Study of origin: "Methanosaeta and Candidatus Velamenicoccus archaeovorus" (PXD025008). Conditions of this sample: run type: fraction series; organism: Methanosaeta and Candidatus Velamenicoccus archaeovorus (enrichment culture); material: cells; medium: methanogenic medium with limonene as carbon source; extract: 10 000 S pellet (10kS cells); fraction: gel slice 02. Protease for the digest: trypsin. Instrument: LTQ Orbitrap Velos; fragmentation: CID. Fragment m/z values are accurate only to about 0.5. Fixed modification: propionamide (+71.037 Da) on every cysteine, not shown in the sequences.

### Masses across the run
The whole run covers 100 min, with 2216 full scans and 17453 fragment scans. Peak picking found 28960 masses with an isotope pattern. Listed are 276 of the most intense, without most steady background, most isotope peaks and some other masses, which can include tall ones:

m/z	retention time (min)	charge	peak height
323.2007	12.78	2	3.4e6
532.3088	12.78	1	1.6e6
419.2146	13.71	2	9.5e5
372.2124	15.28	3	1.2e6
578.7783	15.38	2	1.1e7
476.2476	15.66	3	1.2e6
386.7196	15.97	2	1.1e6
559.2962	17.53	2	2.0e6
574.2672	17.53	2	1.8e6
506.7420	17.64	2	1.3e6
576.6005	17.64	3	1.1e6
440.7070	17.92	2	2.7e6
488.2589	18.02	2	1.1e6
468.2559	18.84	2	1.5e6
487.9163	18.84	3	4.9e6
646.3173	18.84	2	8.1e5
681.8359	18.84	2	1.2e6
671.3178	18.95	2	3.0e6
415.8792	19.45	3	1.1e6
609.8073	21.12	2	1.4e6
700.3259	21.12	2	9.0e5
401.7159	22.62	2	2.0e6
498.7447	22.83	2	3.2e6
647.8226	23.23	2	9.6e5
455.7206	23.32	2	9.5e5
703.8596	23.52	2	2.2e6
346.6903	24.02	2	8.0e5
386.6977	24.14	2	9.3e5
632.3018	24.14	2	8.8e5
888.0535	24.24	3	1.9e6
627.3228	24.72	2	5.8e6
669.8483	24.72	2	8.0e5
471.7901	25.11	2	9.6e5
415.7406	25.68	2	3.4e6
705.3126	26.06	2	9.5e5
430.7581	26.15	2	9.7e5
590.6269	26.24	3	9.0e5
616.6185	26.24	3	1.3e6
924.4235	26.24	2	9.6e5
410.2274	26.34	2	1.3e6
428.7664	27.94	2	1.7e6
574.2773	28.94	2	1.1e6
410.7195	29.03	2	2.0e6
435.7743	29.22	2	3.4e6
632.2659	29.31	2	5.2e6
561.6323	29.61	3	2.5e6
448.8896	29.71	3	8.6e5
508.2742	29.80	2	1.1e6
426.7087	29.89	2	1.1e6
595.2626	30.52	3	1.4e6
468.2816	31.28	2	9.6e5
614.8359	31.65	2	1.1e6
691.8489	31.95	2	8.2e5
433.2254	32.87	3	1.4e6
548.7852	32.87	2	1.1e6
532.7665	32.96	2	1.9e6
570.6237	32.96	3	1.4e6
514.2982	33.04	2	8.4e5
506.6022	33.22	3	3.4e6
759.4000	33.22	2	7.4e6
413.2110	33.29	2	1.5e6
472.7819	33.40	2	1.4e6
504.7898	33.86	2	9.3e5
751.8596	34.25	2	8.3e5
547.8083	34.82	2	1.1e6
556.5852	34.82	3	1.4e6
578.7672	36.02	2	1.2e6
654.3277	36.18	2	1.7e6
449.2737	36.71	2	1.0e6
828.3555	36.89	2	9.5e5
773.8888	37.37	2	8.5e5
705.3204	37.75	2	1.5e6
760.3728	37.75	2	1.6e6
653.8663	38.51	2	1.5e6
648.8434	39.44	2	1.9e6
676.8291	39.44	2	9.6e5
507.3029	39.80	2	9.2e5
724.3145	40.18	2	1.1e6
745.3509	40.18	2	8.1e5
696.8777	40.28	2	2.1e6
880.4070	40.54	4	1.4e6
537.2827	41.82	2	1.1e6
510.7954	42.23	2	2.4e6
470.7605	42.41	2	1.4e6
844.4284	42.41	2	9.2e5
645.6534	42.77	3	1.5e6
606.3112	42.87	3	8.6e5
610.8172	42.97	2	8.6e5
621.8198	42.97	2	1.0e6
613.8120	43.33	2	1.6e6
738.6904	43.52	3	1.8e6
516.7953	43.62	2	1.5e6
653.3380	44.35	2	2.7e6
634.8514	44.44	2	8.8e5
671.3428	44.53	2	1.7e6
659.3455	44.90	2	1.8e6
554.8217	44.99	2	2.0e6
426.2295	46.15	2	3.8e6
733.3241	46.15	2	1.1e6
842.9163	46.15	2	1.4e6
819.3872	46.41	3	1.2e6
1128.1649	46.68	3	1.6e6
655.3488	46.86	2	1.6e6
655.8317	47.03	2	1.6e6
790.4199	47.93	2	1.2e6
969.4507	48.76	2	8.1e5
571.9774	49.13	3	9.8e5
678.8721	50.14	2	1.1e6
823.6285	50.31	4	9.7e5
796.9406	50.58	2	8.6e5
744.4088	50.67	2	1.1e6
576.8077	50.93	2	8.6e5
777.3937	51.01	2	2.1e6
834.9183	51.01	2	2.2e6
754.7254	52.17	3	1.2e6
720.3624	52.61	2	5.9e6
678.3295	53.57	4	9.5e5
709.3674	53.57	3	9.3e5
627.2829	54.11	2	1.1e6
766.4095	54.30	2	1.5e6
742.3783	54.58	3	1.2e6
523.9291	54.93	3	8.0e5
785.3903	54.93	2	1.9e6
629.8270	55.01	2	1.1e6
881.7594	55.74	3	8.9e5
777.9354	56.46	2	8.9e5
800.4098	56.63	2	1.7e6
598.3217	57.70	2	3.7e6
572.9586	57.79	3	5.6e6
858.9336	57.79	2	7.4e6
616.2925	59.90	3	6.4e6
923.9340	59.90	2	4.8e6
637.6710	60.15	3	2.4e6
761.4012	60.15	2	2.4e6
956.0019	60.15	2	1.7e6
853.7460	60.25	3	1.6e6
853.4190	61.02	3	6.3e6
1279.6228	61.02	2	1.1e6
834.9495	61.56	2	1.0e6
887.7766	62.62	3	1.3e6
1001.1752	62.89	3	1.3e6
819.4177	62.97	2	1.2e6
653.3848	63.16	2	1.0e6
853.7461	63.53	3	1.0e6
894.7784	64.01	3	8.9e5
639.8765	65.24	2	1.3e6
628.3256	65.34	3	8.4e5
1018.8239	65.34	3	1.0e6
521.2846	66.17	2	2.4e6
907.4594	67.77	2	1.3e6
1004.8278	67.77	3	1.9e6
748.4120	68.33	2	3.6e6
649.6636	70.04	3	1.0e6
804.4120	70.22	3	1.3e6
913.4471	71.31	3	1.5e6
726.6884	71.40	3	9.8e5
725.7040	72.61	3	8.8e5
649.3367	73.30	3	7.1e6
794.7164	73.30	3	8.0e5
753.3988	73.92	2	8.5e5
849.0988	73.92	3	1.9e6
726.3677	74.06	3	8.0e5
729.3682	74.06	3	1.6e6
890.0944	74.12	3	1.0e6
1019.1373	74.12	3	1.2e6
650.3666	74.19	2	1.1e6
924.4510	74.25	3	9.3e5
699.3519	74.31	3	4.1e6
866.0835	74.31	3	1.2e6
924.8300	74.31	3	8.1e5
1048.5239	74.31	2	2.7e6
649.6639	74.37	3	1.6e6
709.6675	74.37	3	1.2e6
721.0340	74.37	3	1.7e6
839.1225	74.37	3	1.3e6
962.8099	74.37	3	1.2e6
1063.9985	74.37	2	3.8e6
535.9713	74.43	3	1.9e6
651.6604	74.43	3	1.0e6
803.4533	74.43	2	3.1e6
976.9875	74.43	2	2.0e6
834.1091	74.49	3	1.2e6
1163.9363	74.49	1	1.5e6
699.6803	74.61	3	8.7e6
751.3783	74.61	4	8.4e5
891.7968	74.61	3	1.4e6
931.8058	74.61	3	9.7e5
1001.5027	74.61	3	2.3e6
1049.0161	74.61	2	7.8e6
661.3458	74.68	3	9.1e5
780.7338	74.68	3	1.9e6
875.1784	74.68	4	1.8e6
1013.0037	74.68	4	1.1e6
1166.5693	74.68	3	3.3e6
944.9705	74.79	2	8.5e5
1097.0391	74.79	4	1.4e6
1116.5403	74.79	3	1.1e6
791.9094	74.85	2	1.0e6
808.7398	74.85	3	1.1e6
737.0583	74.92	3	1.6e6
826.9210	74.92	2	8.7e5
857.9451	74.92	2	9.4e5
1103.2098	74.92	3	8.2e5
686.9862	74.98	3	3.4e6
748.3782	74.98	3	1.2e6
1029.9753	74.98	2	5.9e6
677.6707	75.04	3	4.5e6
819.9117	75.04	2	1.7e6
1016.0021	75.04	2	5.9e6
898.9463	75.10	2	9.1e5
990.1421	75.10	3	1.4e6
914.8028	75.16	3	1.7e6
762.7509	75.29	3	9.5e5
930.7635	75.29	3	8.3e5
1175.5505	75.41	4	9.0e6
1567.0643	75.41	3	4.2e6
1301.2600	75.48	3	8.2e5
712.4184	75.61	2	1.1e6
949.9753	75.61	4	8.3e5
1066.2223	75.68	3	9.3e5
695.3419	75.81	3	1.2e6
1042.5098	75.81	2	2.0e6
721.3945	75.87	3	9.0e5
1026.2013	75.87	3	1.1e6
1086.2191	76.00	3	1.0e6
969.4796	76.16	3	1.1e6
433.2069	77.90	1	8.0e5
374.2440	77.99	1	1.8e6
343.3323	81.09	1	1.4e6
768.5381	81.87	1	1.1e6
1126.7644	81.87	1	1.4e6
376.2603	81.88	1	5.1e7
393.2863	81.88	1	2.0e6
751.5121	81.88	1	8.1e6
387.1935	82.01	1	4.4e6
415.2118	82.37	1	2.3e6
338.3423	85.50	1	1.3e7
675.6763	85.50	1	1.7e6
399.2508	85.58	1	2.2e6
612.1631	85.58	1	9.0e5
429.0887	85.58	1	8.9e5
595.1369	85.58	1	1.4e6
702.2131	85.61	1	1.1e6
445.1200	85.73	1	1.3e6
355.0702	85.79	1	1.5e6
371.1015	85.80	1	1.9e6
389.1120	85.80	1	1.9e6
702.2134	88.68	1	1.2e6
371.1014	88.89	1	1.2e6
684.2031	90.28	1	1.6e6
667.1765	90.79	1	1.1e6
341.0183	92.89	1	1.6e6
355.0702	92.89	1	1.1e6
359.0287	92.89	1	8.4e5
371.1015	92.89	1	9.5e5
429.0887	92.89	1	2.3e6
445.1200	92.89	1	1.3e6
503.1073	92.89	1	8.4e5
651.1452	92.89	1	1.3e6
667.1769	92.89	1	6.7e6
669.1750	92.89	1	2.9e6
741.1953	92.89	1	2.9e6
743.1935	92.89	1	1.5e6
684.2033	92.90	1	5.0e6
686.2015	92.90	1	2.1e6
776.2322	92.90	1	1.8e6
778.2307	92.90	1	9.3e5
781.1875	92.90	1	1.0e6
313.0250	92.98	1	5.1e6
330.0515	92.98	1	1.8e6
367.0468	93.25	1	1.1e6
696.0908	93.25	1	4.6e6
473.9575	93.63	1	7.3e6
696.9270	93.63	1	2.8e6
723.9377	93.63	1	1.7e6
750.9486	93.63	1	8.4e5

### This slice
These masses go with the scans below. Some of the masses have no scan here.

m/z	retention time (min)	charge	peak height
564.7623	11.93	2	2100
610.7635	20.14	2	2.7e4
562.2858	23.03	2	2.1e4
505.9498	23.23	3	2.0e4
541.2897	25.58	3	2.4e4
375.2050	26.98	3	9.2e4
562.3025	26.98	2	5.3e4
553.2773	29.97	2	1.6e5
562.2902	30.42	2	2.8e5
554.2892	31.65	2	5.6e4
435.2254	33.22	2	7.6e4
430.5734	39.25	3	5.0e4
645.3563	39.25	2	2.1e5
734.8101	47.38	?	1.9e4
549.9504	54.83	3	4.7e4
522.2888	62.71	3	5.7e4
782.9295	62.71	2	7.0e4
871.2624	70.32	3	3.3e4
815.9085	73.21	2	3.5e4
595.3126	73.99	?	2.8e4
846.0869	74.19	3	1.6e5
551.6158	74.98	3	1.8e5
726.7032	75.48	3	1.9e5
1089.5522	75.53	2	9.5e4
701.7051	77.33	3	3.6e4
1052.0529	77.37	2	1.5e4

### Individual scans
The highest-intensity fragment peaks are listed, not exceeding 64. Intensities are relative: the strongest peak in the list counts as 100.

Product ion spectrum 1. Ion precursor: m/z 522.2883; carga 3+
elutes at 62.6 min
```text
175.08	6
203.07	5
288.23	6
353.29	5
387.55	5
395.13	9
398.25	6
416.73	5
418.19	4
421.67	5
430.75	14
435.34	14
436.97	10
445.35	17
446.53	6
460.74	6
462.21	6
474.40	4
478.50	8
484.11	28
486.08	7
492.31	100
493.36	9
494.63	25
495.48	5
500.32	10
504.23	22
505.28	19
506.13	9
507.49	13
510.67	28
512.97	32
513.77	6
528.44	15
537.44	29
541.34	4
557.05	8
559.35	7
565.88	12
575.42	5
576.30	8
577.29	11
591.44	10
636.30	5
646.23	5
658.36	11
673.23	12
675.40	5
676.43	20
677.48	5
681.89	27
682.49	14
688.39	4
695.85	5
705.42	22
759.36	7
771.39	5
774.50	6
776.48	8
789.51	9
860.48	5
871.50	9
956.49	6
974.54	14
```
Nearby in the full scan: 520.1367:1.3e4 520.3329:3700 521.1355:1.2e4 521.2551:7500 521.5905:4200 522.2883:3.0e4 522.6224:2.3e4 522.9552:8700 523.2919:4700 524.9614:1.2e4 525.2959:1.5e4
First choice: AMSSTVVLANVGFLR
Match probability: 99%
Annotated peaks: b2 203.07; y2 288.23; y6++ 353.29; b8++ 395.13; b9++ 430.75; y3 435.34; y8++ 445.35; y4-H2O 474.40; y4 492.31; y4 isotope 493.36; b11-H2O++ 528.44; b11++ 537.44; b6-H2O 559.35; b12++ 565.88; b6 577.29; y5 591.44; b7-H2O 658.36; b7 676.43; b7 isotope 677.48; y13++ 681.89; y6-NH3 688.39; y6 705.42; y7 776.48; b8 789.51; b9 860.48; b10-H2O 956.49; b10 974.54

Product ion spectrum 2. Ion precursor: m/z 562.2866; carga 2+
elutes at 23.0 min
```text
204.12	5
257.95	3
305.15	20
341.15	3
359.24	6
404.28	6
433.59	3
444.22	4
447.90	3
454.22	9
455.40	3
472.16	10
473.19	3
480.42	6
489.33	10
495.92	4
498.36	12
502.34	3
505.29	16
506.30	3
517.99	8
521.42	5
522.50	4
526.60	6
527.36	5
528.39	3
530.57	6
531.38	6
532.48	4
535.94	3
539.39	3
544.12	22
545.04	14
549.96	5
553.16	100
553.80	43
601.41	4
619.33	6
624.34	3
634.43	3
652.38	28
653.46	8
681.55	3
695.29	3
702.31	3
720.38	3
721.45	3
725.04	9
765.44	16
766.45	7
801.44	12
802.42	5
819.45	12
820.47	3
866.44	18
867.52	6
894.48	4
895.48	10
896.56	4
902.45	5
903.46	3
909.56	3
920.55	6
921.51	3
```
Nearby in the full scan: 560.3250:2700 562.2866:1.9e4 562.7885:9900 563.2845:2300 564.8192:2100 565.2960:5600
First choice: AGETLM[+15.9949]TVTGK
Match probability: 99%
Annotated peaks: y2 204.12; y3 305.15; b4-H2O 341.15; b4 359.24; y4 404.28; b5-H2O 454.22; b5-H2O isotope 455.40; b5 472.16; b5 isotope 473.19; y9-H2O++ 489.33; y9++ 498.36; y5 505.29; y5 isotope 506.30; parent-H2O++ 553.16; b6 619.33; y6-H2O 634.43; y6 652.38; y6 isotope 653.46; b7-H2O 702.31; b7 720.38; y7 765.44; y7 isotope 766.45; b8-H2O 801.44; b8-H2O isotope 802.42; b8 819.45; b8 isotope 820.47; y8 866.44; y8 isotope 867.52; b9-H2O 902.45; b9-H2O isotope 903.46; b9 920.55; b9 isotope 921.51

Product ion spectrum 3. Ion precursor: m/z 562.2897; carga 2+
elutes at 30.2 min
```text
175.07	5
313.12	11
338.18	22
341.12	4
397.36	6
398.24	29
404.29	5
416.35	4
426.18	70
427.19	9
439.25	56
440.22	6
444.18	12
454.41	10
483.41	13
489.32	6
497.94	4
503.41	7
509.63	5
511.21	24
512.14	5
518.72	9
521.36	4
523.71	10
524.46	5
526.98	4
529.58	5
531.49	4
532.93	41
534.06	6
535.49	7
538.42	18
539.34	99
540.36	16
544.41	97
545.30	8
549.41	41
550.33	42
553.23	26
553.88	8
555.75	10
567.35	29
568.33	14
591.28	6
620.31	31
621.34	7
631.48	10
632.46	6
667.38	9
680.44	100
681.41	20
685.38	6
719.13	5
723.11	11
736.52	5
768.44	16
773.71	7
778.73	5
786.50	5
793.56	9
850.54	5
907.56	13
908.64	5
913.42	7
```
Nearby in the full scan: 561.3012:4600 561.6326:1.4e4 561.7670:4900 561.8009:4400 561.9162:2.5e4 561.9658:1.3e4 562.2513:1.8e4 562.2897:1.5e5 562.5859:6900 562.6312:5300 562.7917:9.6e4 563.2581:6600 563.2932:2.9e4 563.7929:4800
First choice: ESGGLIQTYR
Match probability: 99%
Annotated peaks: y1 175.07; b4-H2O 313.12; y2 338.18; y6++ 397.36; y7++ or b5-H2O 426.18; y3 439.25; y3 isotope 440.22; b5 444.18; y8++ 454.41; y9++ 497.94; b6-H2O 539.34; b6-H2O isotope 540.36; y4-NH3 550.33; parent-H2O++ 553.23; y4 567.35; y4 isotope 568.33; b7-H2O 667.38; y5 680.44; y5 isotope 681.41; b7 685.38; b8-H2O 768.44; b8 786.50; y6 793.56; y7 850.54; y8 907.56; y8 isotope 908.64

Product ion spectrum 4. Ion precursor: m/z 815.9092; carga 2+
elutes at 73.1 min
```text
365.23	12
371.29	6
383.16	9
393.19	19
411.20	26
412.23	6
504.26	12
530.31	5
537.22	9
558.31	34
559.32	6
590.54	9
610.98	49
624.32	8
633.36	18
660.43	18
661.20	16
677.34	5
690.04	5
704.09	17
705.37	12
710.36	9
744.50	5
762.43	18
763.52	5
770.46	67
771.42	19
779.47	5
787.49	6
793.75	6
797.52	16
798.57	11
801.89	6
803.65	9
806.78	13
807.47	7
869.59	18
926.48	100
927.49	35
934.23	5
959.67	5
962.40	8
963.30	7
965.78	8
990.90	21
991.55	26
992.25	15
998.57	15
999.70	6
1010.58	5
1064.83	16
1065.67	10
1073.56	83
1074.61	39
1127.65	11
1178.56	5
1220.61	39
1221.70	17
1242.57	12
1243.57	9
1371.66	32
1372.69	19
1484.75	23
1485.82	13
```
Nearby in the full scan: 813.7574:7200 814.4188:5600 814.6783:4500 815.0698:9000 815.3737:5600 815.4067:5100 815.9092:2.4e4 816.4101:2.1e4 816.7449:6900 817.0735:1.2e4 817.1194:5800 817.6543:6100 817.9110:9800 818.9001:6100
First choice: [-17.0265]-QLSVFFGVHEDEIK
Match probability: 99%
Annotated peaks: y3-H2O 371.29; b4-H2O 393.19; b4 411.20; b4 isotope 412.23; y4 504.26; a5 530.31; y9++ 537.22; b5 558.31; b5 isotope 559.32; y10++ 610.98; y5 633.36; y11++ 660.43; y12++ 704.09; b6 705.37; b7-H2O 744.50; b7 762.43; b7 isotope 763.52; y6 770.46; y6 isotope 771.42; parent-H2O++ 806.78; y7 869.59; y8 926.48; y8 isotope 927.49; b9 998.57; b9 isotope 999.70; y9 1073.56; y9 isotope 1074.61; b10 1127.65; y10 1220.61; y10 isotope 1221.70; b11 1242.57; b11 isotope 1243.57; b12 1371.66; b12 isotope 1372.69; b13 1484.75; b13 isotope 1485.82

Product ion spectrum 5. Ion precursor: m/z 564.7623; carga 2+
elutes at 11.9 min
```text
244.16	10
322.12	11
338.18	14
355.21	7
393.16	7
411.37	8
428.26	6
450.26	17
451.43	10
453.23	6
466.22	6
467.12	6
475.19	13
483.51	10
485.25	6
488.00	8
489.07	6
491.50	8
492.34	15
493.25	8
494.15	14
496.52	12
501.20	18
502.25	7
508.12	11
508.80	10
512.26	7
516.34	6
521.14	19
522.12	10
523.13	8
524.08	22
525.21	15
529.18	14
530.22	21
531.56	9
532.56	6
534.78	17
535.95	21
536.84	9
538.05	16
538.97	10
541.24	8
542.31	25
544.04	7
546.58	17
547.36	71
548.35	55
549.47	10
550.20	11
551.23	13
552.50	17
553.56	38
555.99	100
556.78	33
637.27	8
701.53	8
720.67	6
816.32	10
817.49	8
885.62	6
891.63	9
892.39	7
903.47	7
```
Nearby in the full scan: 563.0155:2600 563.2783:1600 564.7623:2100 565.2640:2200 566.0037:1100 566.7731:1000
First choice: GPASDGAAEEPK
Match probability: 99%
Annotated peaks: y2 244.16; y3-H2O 355.21; b5 428.26; y10++ 488.00; parent-H2O++ 555.99; y7 701.53; y8 816.32; y9 903.47

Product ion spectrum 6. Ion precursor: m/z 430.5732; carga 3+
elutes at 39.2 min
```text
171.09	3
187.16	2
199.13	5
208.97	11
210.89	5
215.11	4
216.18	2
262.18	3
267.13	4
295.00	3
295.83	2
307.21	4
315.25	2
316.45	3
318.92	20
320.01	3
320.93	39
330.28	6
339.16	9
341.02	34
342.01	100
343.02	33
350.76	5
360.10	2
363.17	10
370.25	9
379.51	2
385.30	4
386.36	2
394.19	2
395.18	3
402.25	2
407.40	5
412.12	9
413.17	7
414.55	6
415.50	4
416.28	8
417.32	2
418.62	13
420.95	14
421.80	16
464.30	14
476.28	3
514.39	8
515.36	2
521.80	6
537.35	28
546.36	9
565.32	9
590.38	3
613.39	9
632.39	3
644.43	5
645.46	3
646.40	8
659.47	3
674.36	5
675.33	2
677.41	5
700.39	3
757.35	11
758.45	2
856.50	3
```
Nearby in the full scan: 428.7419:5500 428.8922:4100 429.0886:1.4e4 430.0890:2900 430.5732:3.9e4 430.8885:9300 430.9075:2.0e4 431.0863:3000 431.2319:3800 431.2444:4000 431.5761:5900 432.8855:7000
First choice: VVSDIVSGVATSR
Match probability: 99%
Annotated peaks: b2 199.13; y2 262.18; y7++ 339.16; b7-H2O++ 342.01; y3 363.17; b8-H2O++ 370.25; y4-H2O 416.28; y4-H2O isotope 417.32; b10++ 464.30; b5 514.39; y11-H2O++ 537.35; y11++ 546.36; y6 590.38; b6 613.39; y7 677.41; b7 700.39; b8 757.35; b9 856.50

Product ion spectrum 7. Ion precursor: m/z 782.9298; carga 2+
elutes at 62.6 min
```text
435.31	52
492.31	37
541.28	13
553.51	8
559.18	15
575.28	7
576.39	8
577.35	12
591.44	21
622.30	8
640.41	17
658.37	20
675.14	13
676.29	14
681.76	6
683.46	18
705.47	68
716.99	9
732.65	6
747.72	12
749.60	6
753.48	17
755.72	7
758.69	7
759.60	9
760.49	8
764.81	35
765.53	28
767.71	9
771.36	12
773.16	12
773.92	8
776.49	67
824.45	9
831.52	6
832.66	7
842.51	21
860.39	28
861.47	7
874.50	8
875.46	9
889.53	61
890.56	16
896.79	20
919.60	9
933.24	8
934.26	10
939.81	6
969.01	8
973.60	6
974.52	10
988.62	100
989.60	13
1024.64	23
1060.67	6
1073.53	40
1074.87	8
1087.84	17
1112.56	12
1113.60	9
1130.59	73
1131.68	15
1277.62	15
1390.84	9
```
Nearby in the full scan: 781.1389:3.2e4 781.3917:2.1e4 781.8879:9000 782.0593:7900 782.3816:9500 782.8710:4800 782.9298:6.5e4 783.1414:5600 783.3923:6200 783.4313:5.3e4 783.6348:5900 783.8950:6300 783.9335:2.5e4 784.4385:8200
The same neutral mass as scan 1, in a different charge state and at about the same time. The peaks in common include scan 1's b9, b10, y3, y4, y5, y6, y7 and y13++.
First choice: AMSSTVVLANVGFLR
Match probability: 99%
Annotated peaks: y3 435.31; y4 492.31; b6-H2O 559.18; b6 577.35; y5 591.44; b7-H2O 658.37; b7 676.29; y13++ 681.76; y6 705.47; y14++ 747.72; b8-H2O 771.36; y7 776.49; b9-H2O 842.51; b9 860.39; b9 isotope 861.47; y8 889.53; y8 isotope 890.56; b10 974.52; y9 988.62; y9 isotope 989.60; b11 1073.53; b12-H2O 1112.56; b12 1130.59; b12 isotope 1131.68; b13 1277.62; b14 1390.84

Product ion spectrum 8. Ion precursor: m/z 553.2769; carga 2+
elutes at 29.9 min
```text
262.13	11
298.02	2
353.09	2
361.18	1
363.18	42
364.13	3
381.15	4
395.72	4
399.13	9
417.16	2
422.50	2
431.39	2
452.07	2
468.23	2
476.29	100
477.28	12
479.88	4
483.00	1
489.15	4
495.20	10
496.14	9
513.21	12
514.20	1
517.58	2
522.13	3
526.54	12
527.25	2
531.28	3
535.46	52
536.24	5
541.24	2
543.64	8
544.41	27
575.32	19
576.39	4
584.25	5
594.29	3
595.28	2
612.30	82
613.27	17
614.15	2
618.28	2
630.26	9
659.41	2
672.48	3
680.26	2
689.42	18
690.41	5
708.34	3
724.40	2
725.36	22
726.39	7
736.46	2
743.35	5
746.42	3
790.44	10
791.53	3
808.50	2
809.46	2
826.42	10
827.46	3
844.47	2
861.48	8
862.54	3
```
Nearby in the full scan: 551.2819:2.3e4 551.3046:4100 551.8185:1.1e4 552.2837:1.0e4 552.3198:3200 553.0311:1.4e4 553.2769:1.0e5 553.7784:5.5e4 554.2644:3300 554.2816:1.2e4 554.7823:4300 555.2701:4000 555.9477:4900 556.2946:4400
First choice: EDATNVLTSR
Match probability: 99%
Annotated peaks: y2 262.13; y3 363.18; y3 isotope 364.13; y7++ 395.72; b4-H2O 399.13; y8++ 431.39; y4 476.29; y4 isotope 477.28; b5-H2O 513.21; b5 531.28; parent-H2O++ 544.41; y5 575.32; y5 isotope 576.39; b6-H2O 612.30; b6 630.26; y6 689.42; y6 isotope 690.41; b7-H2O 725.36; b7 743.35; y7 790.44; y7 isotope 791.53; b8-H2O 826.42; y8 861.48; y8 isotope 862.54

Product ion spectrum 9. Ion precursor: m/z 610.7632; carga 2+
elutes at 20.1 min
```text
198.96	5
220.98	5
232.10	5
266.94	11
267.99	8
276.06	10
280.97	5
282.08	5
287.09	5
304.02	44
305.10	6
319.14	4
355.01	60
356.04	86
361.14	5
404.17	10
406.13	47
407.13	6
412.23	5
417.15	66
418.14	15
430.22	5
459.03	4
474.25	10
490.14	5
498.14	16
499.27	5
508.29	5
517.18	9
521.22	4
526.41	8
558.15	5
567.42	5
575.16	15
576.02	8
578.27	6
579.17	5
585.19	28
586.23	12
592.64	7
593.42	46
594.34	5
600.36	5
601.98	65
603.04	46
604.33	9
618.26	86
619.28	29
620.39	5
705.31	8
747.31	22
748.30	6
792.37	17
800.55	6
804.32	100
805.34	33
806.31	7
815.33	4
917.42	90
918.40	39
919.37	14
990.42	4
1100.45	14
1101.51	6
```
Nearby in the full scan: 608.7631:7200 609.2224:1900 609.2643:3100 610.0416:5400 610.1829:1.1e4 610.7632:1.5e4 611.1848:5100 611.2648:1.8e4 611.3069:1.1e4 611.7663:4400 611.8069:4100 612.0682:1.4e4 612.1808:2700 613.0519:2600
First choice: CELGEPDSSGR
Match probability: 99%
Annotated peaks: y2 232.10; a2 276.06; b2-NH3 287.09; b2 304.02; y3 319.14; y4 406.13; y4 isotope 407.13; b3 417.15; b3 isotope 418.14; b4 474.25; y5 521.22; b5-H2O 585.19; b5-H2O isotope 586.23; y6-H2O 600.36; parent-H2O++ 601.98; y6 618.26; y6 isotope 619.28; y7 747.31; y7 isotope 748.30; y8 804.32; y8 isotope 805.34; b7 815.33; y9 917.42; y9 isotope 918.40

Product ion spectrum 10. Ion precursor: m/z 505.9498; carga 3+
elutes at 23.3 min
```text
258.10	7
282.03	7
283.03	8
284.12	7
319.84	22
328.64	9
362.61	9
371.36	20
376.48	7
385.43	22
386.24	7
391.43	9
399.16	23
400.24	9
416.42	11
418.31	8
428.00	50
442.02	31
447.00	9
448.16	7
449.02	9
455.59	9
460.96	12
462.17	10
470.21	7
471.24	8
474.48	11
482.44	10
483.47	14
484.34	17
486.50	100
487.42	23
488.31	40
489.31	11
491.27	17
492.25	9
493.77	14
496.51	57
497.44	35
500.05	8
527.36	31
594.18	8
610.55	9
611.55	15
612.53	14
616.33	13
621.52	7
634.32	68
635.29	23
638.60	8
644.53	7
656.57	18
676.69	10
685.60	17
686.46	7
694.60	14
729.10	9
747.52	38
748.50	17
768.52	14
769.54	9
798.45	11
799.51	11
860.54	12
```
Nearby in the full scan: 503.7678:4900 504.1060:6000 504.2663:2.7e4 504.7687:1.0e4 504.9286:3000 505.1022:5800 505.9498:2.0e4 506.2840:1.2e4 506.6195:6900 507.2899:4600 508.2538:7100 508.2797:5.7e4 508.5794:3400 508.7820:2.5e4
First choice: RIEKELLETQEK
Match probability: 99%
Annotated peaks: y2-H2O 258.10; a3 371.36; b6-H2O++ 376.48; b6++ 385.43; b3 399.16; b3 isotope 400.24; b7++ 442.02; parent-H2O+++ 500.05; b4 527.36; y5-H2O 616.33; y5 634.32; y5 isotope 635.29; b5 656.57; b11++ 685.60; y6 747.52; y6 isotope 748.50; y7 860.54

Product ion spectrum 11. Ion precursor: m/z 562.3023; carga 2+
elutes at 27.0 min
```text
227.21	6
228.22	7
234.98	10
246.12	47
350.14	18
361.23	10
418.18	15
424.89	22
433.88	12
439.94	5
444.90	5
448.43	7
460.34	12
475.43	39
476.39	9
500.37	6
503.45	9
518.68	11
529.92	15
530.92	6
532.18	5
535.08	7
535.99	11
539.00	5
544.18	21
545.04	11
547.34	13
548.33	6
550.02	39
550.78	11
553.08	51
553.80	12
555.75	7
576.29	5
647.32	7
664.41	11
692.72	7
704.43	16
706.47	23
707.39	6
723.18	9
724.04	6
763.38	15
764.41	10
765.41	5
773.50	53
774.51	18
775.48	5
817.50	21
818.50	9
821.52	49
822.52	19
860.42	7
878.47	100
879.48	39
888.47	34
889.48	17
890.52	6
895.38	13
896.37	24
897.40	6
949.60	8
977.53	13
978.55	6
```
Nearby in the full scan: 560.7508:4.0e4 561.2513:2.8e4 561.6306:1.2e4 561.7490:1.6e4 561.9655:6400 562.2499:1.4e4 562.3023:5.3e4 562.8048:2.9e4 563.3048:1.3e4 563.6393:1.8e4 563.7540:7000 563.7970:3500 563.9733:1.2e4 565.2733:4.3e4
First choice: SSKDFVVDVK
Match probability: 99%
Annotated peaks: y2-H2O 228.22; y2 246.12; y3 361.23; b4 418.18; y4 460.34; y8++ 475.43; b5-H2O 547.34; parent-H2O++ 553.08; b6-NH3 647.32; b6 664.41; y6 706.47; y6 isotope 707.39; b7 763.38; y7 821.52; y7 isotope 822.52; b8-H2O 860.42; b8 878.47; b8 isotope 879.48; y8 949.60; b9 977.53; b9 isotope 978.55

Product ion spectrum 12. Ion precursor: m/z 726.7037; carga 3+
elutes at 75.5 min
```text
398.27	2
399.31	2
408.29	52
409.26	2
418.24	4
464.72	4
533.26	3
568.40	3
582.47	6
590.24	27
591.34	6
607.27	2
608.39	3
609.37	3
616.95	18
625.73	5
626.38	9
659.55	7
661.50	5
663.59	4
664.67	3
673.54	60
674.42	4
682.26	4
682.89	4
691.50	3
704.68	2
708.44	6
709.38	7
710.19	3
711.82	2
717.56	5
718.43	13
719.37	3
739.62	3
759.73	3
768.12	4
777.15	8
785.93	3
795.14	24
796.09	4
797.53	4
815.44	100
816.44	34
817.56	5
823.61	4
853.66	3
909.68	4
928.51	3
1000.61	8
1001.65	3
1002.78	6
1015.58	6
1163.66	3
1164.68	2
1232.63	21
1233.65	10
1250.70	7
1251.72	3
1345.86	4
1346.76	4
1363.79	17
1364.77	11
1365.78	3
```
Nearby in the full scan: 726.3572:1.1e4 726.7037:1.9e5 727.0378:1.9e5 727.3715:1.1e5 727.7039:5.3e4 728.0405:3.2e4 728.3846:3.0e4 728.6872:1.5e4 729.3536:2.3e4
First choice: ALLDNVINFYSLPGAGN[+0.9840]GWR
Match probability: 98%
Annotated peaks: y8++ 408.29; y3 418.24; y4 533.26; b10++ 582.47; y5 590.24; y5 isotope 591.34; b6-H2O 608.39; b11-H2O++ 616.95; b6 626.38; y6 661.50; y12++ 663.59; b12-H2O++ 673.54; y7 718.43; y7 isotope 719.37; b7 739.62; y14++ 777.15; b15++ 795.14; y8 815.44; y8 isotope 816.44; b16++ 823.61; b8 853.66; y9 928.51; b9 1000.61; b9 isotope 1001.65; y10 1015.58; b10 1163.66; b10 isotope 1164.68; b11-H2O 1232.63; b11-H2O isotope 1233.65; b11 1250.70; b11 isotope 1251.72; b12-NH3 1346.76; b12 1363.79; b12 isotope 1364.77

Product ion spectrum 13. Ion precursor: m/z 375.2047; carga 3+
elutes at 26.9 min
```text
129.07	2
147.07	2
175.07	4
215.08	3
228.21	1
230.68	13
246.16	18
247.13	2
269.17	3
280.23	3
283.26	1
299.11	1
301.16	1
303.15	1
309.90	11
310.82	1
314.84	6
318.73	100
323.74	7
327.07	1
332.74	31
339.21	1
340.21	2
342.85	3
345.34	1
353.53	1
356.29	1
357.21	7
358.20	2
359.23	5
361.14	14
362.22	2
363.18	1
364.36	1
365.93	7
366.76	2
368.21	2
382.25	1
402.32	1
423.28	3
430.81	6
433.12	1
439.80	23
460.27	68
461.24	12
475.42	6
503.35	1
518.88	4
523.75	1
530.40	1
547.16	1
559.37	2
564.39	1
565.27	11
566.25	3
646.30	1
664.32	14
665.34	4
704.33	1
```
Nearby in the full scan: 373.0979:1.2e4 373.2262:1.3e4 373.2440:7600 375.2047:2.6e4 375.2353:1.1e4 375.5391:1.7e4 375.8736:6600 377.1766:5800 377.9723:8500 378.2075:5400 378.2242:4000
Same neutral mass as scan 11, at another charge and at about the same time. Recurring here: scan 11's b6, y2, y3, y4 and y8++.
First choice: SSKDFVVDVK
Match probability: 99%
Annotated peaks: b2 175.07; y4++ 230.68; y2 246.16; y5++ 280.23; b6-H2O++ 323.74; b6++ 332.74; y3 361.14; y3 isotope 362.22; b8++ 439.80; y4 460.27; y4 isotope 461.24; y8++ 475.42; y9++ 518.88; b5 565.27; b5 isotope 566.25; b6 664.32; b6 isotope 665.34

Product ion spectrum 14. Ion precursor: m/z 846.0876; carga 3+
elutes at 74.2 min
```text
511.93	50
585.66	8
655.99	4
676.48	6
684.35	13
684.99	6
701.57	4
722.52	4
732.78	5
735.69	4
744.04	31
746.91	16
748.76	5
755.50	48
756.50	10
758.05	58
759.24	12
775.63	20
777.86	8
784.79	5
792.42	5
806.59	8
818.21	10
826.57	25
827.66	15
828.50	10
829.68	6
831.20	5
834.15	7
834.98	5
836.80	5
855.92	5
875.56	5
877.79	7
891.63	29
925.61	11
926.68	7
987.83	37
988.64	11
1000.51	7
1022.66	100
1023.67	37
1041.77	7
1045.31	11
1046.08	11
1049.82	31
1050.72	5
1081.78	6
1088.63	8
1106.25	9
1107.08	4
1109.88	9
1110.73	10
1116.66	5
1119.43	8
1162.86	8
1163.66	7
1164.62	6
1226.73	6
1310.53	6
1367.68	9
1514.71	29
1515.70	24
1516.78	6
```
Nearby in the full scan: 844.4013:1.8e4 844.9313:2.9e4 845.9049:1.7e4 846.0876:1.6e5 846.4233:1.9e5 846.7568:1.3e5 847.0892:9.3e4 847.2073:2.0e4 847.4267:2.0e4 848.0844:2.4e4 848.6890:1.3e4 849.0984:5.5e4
First choice: YAADIHDDVYFGFPVAPVLAAER
Match probability: 99%
Annotated peaks: y10++ 511.93; y11++ 585.66; b11++ 655.99; b12++ 684.35; y7 755.50; y7 isotope 756.50; b13++ 758.05; b14++ 806.59; y8 826.57; y8 isotope 827.66; b15++ 855.92; b16++ 891.63; y9 925.61; y9 isotope 926.68; b9 1000.51; y10 1022.66; y10 isotope 1023.67; y19-H2O++ 1049.82; b20++ 1081.78; y12 1226.73; b11 1310.53; b12 1367.68; b13 1514.71; b13 isotope 1515.70

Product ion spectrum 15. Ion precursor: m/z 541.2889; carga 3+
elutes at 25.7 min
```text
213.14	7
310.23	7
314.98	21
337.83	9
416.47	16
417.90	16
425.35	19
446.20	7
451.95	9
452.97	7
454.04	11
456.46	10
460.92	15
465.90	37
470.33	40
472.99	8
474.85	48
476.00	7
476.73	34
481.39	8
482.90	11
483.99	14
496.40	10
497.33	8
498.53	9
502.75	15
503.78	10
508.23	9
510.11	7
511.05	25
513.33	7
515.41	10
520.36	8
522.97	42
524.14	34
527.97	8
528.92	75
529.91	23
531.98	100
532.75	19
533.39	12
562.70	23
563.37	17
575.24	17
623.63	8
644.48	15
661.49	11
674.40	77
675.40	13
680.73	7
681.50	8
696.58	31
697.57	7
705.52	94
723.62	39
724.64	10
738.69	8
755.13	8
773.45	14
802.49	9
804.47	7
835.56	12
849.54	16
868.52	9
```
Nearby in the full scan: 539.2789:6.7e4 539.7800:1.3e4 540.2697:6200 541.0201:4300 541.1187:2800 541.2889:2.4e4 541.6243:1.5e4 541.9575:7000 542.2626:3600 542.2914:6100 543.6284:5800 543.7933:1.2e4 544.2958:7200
First choice: LVAVHNNTVVTDPDK
Match probability: 99%
Annotated peaks: b2 213.14; y6++ 337.83; b8++ 425.35; b9-H2O++ 465.90; b9++ 474.85; b5 520.36; y5 575.24; y6 674.40; y6 isotope 675.40; y13++ 705.52; b14++ 738.69; y14++ 755.13; y7 773.45; b8 849.54

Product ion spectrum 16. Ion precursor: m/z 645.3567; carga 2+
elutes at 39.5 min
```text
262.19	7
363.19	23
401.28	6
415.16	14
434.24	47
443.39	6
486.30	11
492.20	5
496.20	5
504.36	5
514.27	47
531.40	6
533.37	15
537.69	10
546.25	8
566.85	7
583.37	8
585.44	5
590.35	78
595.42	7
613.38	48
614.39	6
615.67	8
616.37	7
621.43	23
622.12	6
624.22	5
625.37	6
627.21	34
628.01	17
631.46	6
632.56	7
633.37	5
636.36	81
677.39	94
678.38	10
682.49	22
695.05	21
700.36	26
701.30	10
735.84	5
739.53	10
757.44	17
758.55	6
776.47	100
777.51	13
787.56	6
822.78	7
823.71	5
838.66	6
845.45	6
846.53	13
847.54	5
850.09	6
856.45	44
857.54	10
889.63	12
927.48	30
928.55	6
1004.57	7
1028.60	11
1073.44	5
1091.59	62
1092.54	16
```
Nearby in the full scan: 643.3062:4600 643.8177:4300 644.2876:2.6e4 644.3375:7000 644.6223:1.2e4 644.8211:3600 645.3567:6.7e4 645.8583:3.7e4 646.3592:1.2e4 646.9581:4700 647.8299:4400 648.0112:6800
The same neutral mass as scan 6, in a different charge state and at about the same time. The peaks in common include that scan's b6, b7, b8, b9, y2, y3, y6 and y7.
First choice: VVSDIVSGVATSR
Match probability: 99%
Annotated peaks: y2 262.19; y3 363.19; b4 401.28; y4 434.24; a5 486.30; b5-H2O 496.20; b5 514.27; y5 533.37; a6 585.44; y6 590.35; b6-H2O 595.42; b6 613.38; b6 isotope 614.39; parent-H2O++ 636.36; y7 677.39; y7 isotope 678.38; b7-H2O 682.49; b7 700.36; b7 isotope 701.30; b8 757.44; y8 776.47; y8 isotope 777.51; b9 856.45; b9 isotope 857.54; y9 889.63; b10 927.48; b10 isotope 928.55; y10 1004.57; b11 1028.60; y11 1091.59; y11 isotope 1092.54

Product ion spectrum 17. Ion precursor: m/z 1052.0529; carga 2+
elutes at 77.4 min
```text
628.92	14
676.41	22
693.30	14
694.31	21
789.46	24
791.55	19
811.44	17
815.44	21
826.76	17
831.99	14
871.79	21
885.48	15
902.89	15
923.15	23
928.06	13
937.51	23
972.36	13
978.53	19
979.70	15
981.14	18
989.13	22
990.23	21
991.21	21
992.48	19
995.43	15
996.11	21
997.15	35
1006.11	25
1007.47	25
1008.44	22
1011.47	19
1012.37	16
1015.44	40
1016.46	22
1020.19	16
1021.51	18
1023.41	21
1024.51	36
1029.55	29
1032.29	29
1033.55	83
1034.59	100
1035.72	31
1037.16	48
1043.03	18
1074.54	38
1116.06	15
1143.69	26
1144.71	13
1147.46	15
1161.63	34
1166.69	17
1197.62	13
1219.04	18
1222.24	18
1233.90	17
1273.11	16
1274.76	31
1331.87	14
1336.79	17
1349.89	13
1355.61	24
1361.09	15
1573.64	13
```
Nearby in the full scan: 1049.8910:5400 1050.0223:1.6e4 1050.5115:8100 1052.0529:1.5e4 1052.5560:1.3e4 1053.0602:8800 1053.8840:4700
First choice: DITGLETVLSGFFGSVGLYK
Match probability: 90%
Annotated peaks: b8-H2O 811.44; b10-H2O 1011.47; b10 1029.55; parent-H2O++ 1043.03; y10 1074.54; y11 1161.63; y12 1274.76

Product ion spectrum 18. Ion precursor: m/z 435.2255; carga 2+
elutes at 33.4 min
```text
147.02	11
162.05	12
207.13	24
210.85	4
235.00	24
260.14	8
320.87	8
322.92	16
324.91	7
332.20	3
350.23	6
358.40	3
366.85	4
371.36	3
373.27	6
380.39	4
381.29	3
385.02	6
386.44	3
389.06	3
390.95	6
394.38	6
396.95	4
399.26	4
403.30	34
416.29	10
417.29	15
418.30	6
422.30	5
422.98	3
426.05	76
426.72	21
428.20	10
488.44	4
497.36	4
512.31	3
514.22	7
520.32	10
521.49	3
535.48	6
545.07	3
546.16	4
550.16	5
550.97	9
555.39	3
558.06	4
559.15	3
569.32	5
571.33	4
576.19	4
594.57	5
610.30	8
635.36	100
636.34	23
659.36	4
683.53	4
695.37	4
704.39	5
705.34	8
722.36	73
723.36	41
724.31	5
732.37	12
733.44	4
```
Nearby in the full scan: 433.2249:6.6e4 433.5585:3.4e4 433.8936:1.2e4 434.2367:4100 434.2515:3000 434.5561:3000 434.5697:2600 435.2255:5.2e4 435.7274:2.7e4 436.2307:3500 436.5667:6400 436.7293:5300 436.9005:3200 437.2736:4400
First choice: FSDM[+15.9949]LLK
Match probability: 99%
Annotated peaks: y1 147.02; a2 207.13; b2 235.00; y2 260.14; b3-H2O 332.20; b3 350.23; y3 373.27; parent-H2O++ 426.05; y4 520.32; y4 isotope 521.49; b5 610.30; y5 635.36; y5 isotope 636.34; a6 695.37; y6-H2O 704.39; y6 722.36

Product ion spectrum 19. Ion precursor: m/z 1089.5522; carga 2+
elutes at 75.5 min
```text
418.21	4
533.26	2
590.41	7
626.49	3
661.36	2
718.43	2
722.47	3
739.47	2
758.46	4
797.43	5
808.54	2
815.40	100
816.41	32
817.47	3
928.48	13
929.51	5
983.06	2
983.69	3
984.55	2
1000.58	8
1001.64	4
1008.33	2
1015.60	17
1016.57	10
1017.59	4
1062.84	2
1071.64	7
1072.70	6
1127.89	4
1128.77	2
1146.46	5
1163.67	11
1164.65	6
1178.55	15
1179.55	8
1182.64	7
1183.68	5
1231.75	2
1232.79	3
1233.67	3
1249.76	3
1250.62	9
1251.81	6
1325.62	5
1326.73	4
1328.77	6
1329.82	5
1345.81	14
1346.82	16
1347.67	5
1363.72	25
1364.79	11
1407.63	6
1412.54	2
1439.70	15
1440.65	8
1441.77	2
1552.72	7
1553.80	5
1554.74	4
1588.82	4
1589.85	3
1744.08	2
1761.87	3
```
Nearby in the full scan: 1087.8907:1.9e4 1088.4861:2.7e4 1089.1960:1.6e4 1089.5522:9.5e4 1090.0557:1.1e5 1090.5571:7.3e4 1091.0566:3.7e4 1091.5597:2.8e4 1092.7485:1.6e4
The same neutral mass as scan 12, in a different charge state and at about the same time. Shared peaks include scan 12's y3, y4, y5, y6, y7, y8, y9 and y10.
First choice: ALLDNVINFYSLPGAGN[+0.9840]GWR
Match probability: 98%
Annotated peaks: y3 418.21; y4 533.26; y5 590.41; b6 626.49; y6 661.36; y7 718.43; b7-NH3 722.47; b7 739.47; y8-H2O 797.43; y8 815.40; y8 isotope 816.41; y9 928.48; y9 isotope 929.51; b9 1000.58; b9 isotope 1001.64; y10 1015.60; y10 isotope 1016.57; b10 1163.67; b10 isotope 1164.65; y11 1178.55; y11 isotope 1179.55; b11-H2O 1232.79; b11-NH3 1233.67; b11 1250.62; b11 isotope 1251.81; y12 1325.62; y12 isotope 1326.73; b12-H2O 1345.81; b12-NH3 1346.82; b12-NH3 isotope 1347.67; b12 1363.72; b12 isotope 1364.79; y13 1439.70; y13 isotope 1440.65; y14 1552.72; y14 isotope 1553.80; b15 1588.82; b15 isotope 1589.85

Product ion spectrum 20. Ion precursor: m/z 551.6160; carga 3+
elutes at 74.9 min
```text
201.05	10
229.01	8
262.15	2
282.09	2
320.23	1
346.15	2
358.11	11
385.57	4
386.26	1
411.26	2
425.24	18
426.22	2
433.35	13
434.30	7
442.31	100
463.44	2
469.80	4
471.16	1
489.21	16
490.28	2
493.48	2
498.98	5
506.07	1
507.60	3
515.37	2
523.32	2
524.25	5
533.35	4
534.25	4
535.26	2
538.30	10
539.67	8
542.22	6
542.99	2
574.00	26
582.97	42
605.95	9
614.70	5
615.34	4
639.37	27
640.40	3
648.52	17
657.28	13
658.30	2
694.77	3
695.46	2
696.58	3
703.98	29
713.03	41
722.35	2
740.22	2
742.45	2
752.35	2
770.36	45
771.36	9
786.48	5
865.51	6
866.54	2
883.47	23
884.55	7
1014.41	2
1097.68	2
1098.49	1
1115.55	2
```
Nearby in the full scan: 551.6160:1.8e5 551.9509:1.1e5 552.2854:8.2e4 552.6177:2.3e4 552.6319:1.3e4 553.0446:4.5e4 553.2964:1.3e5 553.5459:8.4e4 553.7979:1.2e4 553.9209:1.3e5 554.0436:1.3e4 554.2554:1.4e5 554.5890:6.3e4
First choice: DIEMPALPFTIYSR
Match probability: 99%
Annotated peaks: a2 201.05; b2 229.01; y2 262.15; b3 358.11; y3 425.24; y3 isotope 426.22; y7-H2O++ 433.35; y7++ 442.31; b4 489.21; b4 isotope 490.28; y4 538.30; y10-H2O++ 574.00; y10++ 582.97; b11-H2O++ 605.95; y5 639.37; y5 isotope 640.40; y11++ 648.52; b6 657.28; b6 isotope 658.30; b12++ 696.58; y12-H2O++ 703.98; y12++ 713.03; b7 770.36; b7 isotope 771.36; y6 786.48; y7-H2O 865.51; y7-H2O isotope 866.54; y7 883.47; y7 isotope 884.55; b9 1014.41; b10 1115.55

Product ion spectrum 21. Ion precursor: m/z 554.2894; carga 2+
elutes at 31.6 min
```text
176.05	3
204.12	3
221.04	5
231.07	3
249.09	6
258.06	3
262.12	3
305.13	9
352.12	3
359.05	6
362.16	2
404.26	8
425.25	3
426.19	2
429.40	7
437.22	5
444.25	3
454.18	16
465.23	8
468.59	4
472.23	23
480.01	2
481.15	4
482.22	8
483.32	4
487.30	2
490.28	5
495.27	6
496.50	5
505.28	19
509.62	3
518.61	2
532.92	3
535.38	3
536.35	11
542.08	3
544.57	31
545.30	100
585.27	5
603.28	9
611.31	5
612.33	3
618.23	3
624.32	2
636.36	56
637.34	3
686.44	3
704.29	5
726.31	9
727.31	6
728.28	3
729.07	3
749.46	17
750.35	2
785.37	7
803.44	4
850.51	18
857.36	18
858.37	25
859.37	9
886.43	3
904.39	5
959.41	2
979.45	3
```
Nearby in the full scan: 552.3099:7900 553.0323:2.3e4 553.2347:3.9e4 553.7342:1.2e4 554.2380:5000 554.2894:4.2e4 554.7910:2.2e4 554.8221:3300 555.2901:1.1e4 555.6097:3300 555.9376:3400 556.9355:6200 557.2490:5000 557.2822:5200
Against scan 2, the neutral mass is about 15.99 Da lighter. The peaks in common include that scan's b5, y2, y3, y4 and y5. Shifted by that mass: scan 2's b6 to 603.28, b7 to 704.29, b8 to 803.44, b9 to 904.39, y6 to 636.36.
First choice: AGETLMTVTGK
Match probability: 99%
Annotated peaks: y2 204.12; b3 258.06; y3 305.13; y4 404.26; a5 444.25; b5-H2O 454.18; b5 472.23; y5-H2O 487.30; y9++ 490.28; y5 505.28; parent-H2O++ 545.30; b6-H2O 585.27; b6 603.28; y6-H2O 618.23; y6 636.36; y6 isotope 637.34; b7 704.29; y7 749.46; y7 isotope 750.35; b8-H2O 785.37; b8 803.44; y8 850.51; b9-H2O 886.43; b9 904.39; y9 979.45

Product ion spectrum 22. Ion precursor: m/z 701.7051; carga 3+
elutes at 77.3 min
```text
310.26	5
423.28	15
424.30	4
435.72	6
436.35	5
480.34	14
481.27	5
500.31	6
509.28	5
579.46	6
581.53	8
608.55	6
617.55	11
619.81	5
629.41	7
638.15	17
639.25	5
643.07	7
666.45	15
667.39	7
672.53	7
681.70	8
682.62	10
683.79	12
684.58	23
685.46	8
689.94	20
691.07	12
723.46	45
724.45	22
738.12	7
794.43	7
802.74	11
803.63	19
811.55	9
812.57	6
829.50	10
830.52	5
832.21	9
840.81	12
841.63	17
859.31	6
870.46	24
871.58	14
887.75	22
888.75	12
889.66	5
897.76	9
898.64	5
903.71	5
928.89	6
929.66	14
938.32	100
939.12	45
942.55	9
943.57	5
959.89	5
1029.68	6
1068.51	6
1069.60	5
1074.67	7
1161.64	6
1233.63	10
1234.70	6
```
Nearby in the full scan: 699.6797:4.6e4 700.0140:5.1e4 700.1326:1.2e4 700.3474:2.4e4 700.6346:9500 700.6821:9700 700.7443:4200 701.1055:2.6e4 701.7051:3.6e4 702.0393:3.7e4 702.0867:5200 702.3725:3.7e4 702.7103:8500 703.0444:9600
The same neutral mass as scan 17, in a different charge state and at about the same time. The peaks in common include scan 17's b10, y10 and y11.
First choice: DITGLETVLSGFFGSVGLYK
Match probability: 99%
Annotated peaks: y2 310.26; y3 423.28; y3 isotope 424.30; y4 480.34; y4 isotope 481.27; b5 500.31; y9++ 509.28; y5 579.46; y11++ 581.53; b12-H2O++ 608.55; b12++ 617.55; y12++ 638.15; y6 666.45; y6 isotope 667.39; y7 723.46; y7 isotope 724.45; y14++ 738.12; y15++ 802.74; b16-H2O++ 803.63; b8-H2O 811.55; b8 829.50; b8 isotope 830.52; b17-H2O++ 832.21; b17++ 840.81; y8 870.46; y8 isotope 871.58; y17++ 887.75; b18++ 897.76; y18++ 938.32; b9 942.55; b9 isotope 943.57; b10 1029.68; y10 1074.67; y11 1161.64; b12 1233.63; b12 isotope 1234.70

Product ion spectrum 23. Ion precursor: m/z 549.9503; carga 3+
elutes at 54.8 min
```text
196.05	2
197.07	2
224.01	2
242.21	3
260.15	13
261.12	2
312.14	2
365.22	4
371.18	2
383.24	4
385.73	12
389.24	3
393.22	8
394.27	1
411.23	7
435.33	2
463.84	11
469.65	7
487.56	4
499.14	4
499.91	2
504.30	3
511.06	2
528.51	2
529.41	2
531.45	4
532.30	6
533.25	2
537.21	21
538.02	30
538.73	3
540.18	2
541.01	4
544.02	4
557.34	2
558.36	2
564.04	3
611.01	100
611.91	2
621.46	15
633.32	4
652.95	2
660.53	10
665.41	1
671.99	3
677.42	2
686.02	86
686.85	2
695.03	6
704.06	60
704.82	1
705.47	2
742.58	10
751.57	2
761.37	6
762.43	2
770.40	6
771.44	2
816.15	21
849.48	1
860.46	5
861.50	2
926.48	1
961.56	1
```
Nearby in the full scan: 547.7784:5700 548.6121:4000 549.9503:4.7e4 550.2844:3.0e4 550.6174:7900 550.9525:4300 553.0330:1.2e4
Relative to scan 4, this peptide measures about 17.03 Da heavier. Shared peaks include that scan's y4, y5, y6, y9++, y10++, y11++ and y12++.
First choice: QLSVFFGVHEDEIK
Match probability: 99%
Annotated peaks: y2 260.15; b3-NH3 312.14; y3-H2O 371.18; y6++ 385.73; y3 389.24; b4-NH3 411.23; y7++ 435.33; y8++ 463.84; y4 504.30; y9++ 537.21; b5-NH3 558.36; y10++ 611.01; b11-H2O++ 621.46; y5 633.32; y11++ 660.53; b12-H2O++ 686.02; y12++ 704.06; b13-H2O++ 742.58; b7-H2O 761.37; b7-H2O isotope 762.43; y6 770.40; y6 isotope 771.44; b8-H2O 860.46; b8-H2O isotope 861.50

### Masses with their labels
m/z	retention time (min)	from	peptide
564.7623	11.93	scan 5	GPASDGAAEEPK
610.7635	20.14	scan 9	CELGEPDSSGR
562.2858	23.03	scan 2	AGETLM[+15.9949]TVTGK
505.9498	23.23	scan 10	RIEKELLETQEK
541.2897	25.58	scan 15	LVAVHNNTVVTDPDK
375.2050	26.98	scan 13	SSKDFVVDVK
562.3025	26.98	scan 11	SSKDFVVDVK
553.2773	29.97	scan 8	EDATNVLTSR
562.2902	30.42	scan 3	ESGGLIQTYR
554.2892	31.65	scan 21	AGETLMTVTGK
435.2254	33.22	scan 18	FSDM[+15.9949]LLK
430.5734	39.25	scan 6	VVSDIVSGVATSR
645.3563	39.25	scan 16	VVSDIVSGVATSR
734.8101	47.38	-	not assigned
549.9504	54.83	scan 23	QLSVFFGVHEDEIK
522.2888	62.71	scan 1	AMSSTVVLANVGFLR
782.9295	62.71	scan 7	AMSSTVVLANVGFLR
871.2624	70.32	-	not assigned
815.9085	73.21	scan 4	[-17.0265]-QLSVFFGVHEDEIK
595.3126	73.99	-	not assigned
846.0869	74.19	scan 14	YAADIHDDVYFGFPVAPVLAAER
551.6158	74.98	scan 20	DIEMPALPFTIYSR
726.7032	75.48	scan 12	ALLDNVINFYSLPGAGN[+0.9840]GWR
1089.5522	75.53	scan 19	ALLDNVINFYSLPGAGN[+0.9840]GWR
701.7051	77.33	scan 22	DITGLETVLSGFFGSVGLYK
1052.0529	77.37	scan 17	DITGLETVLSGFFGSVGLYK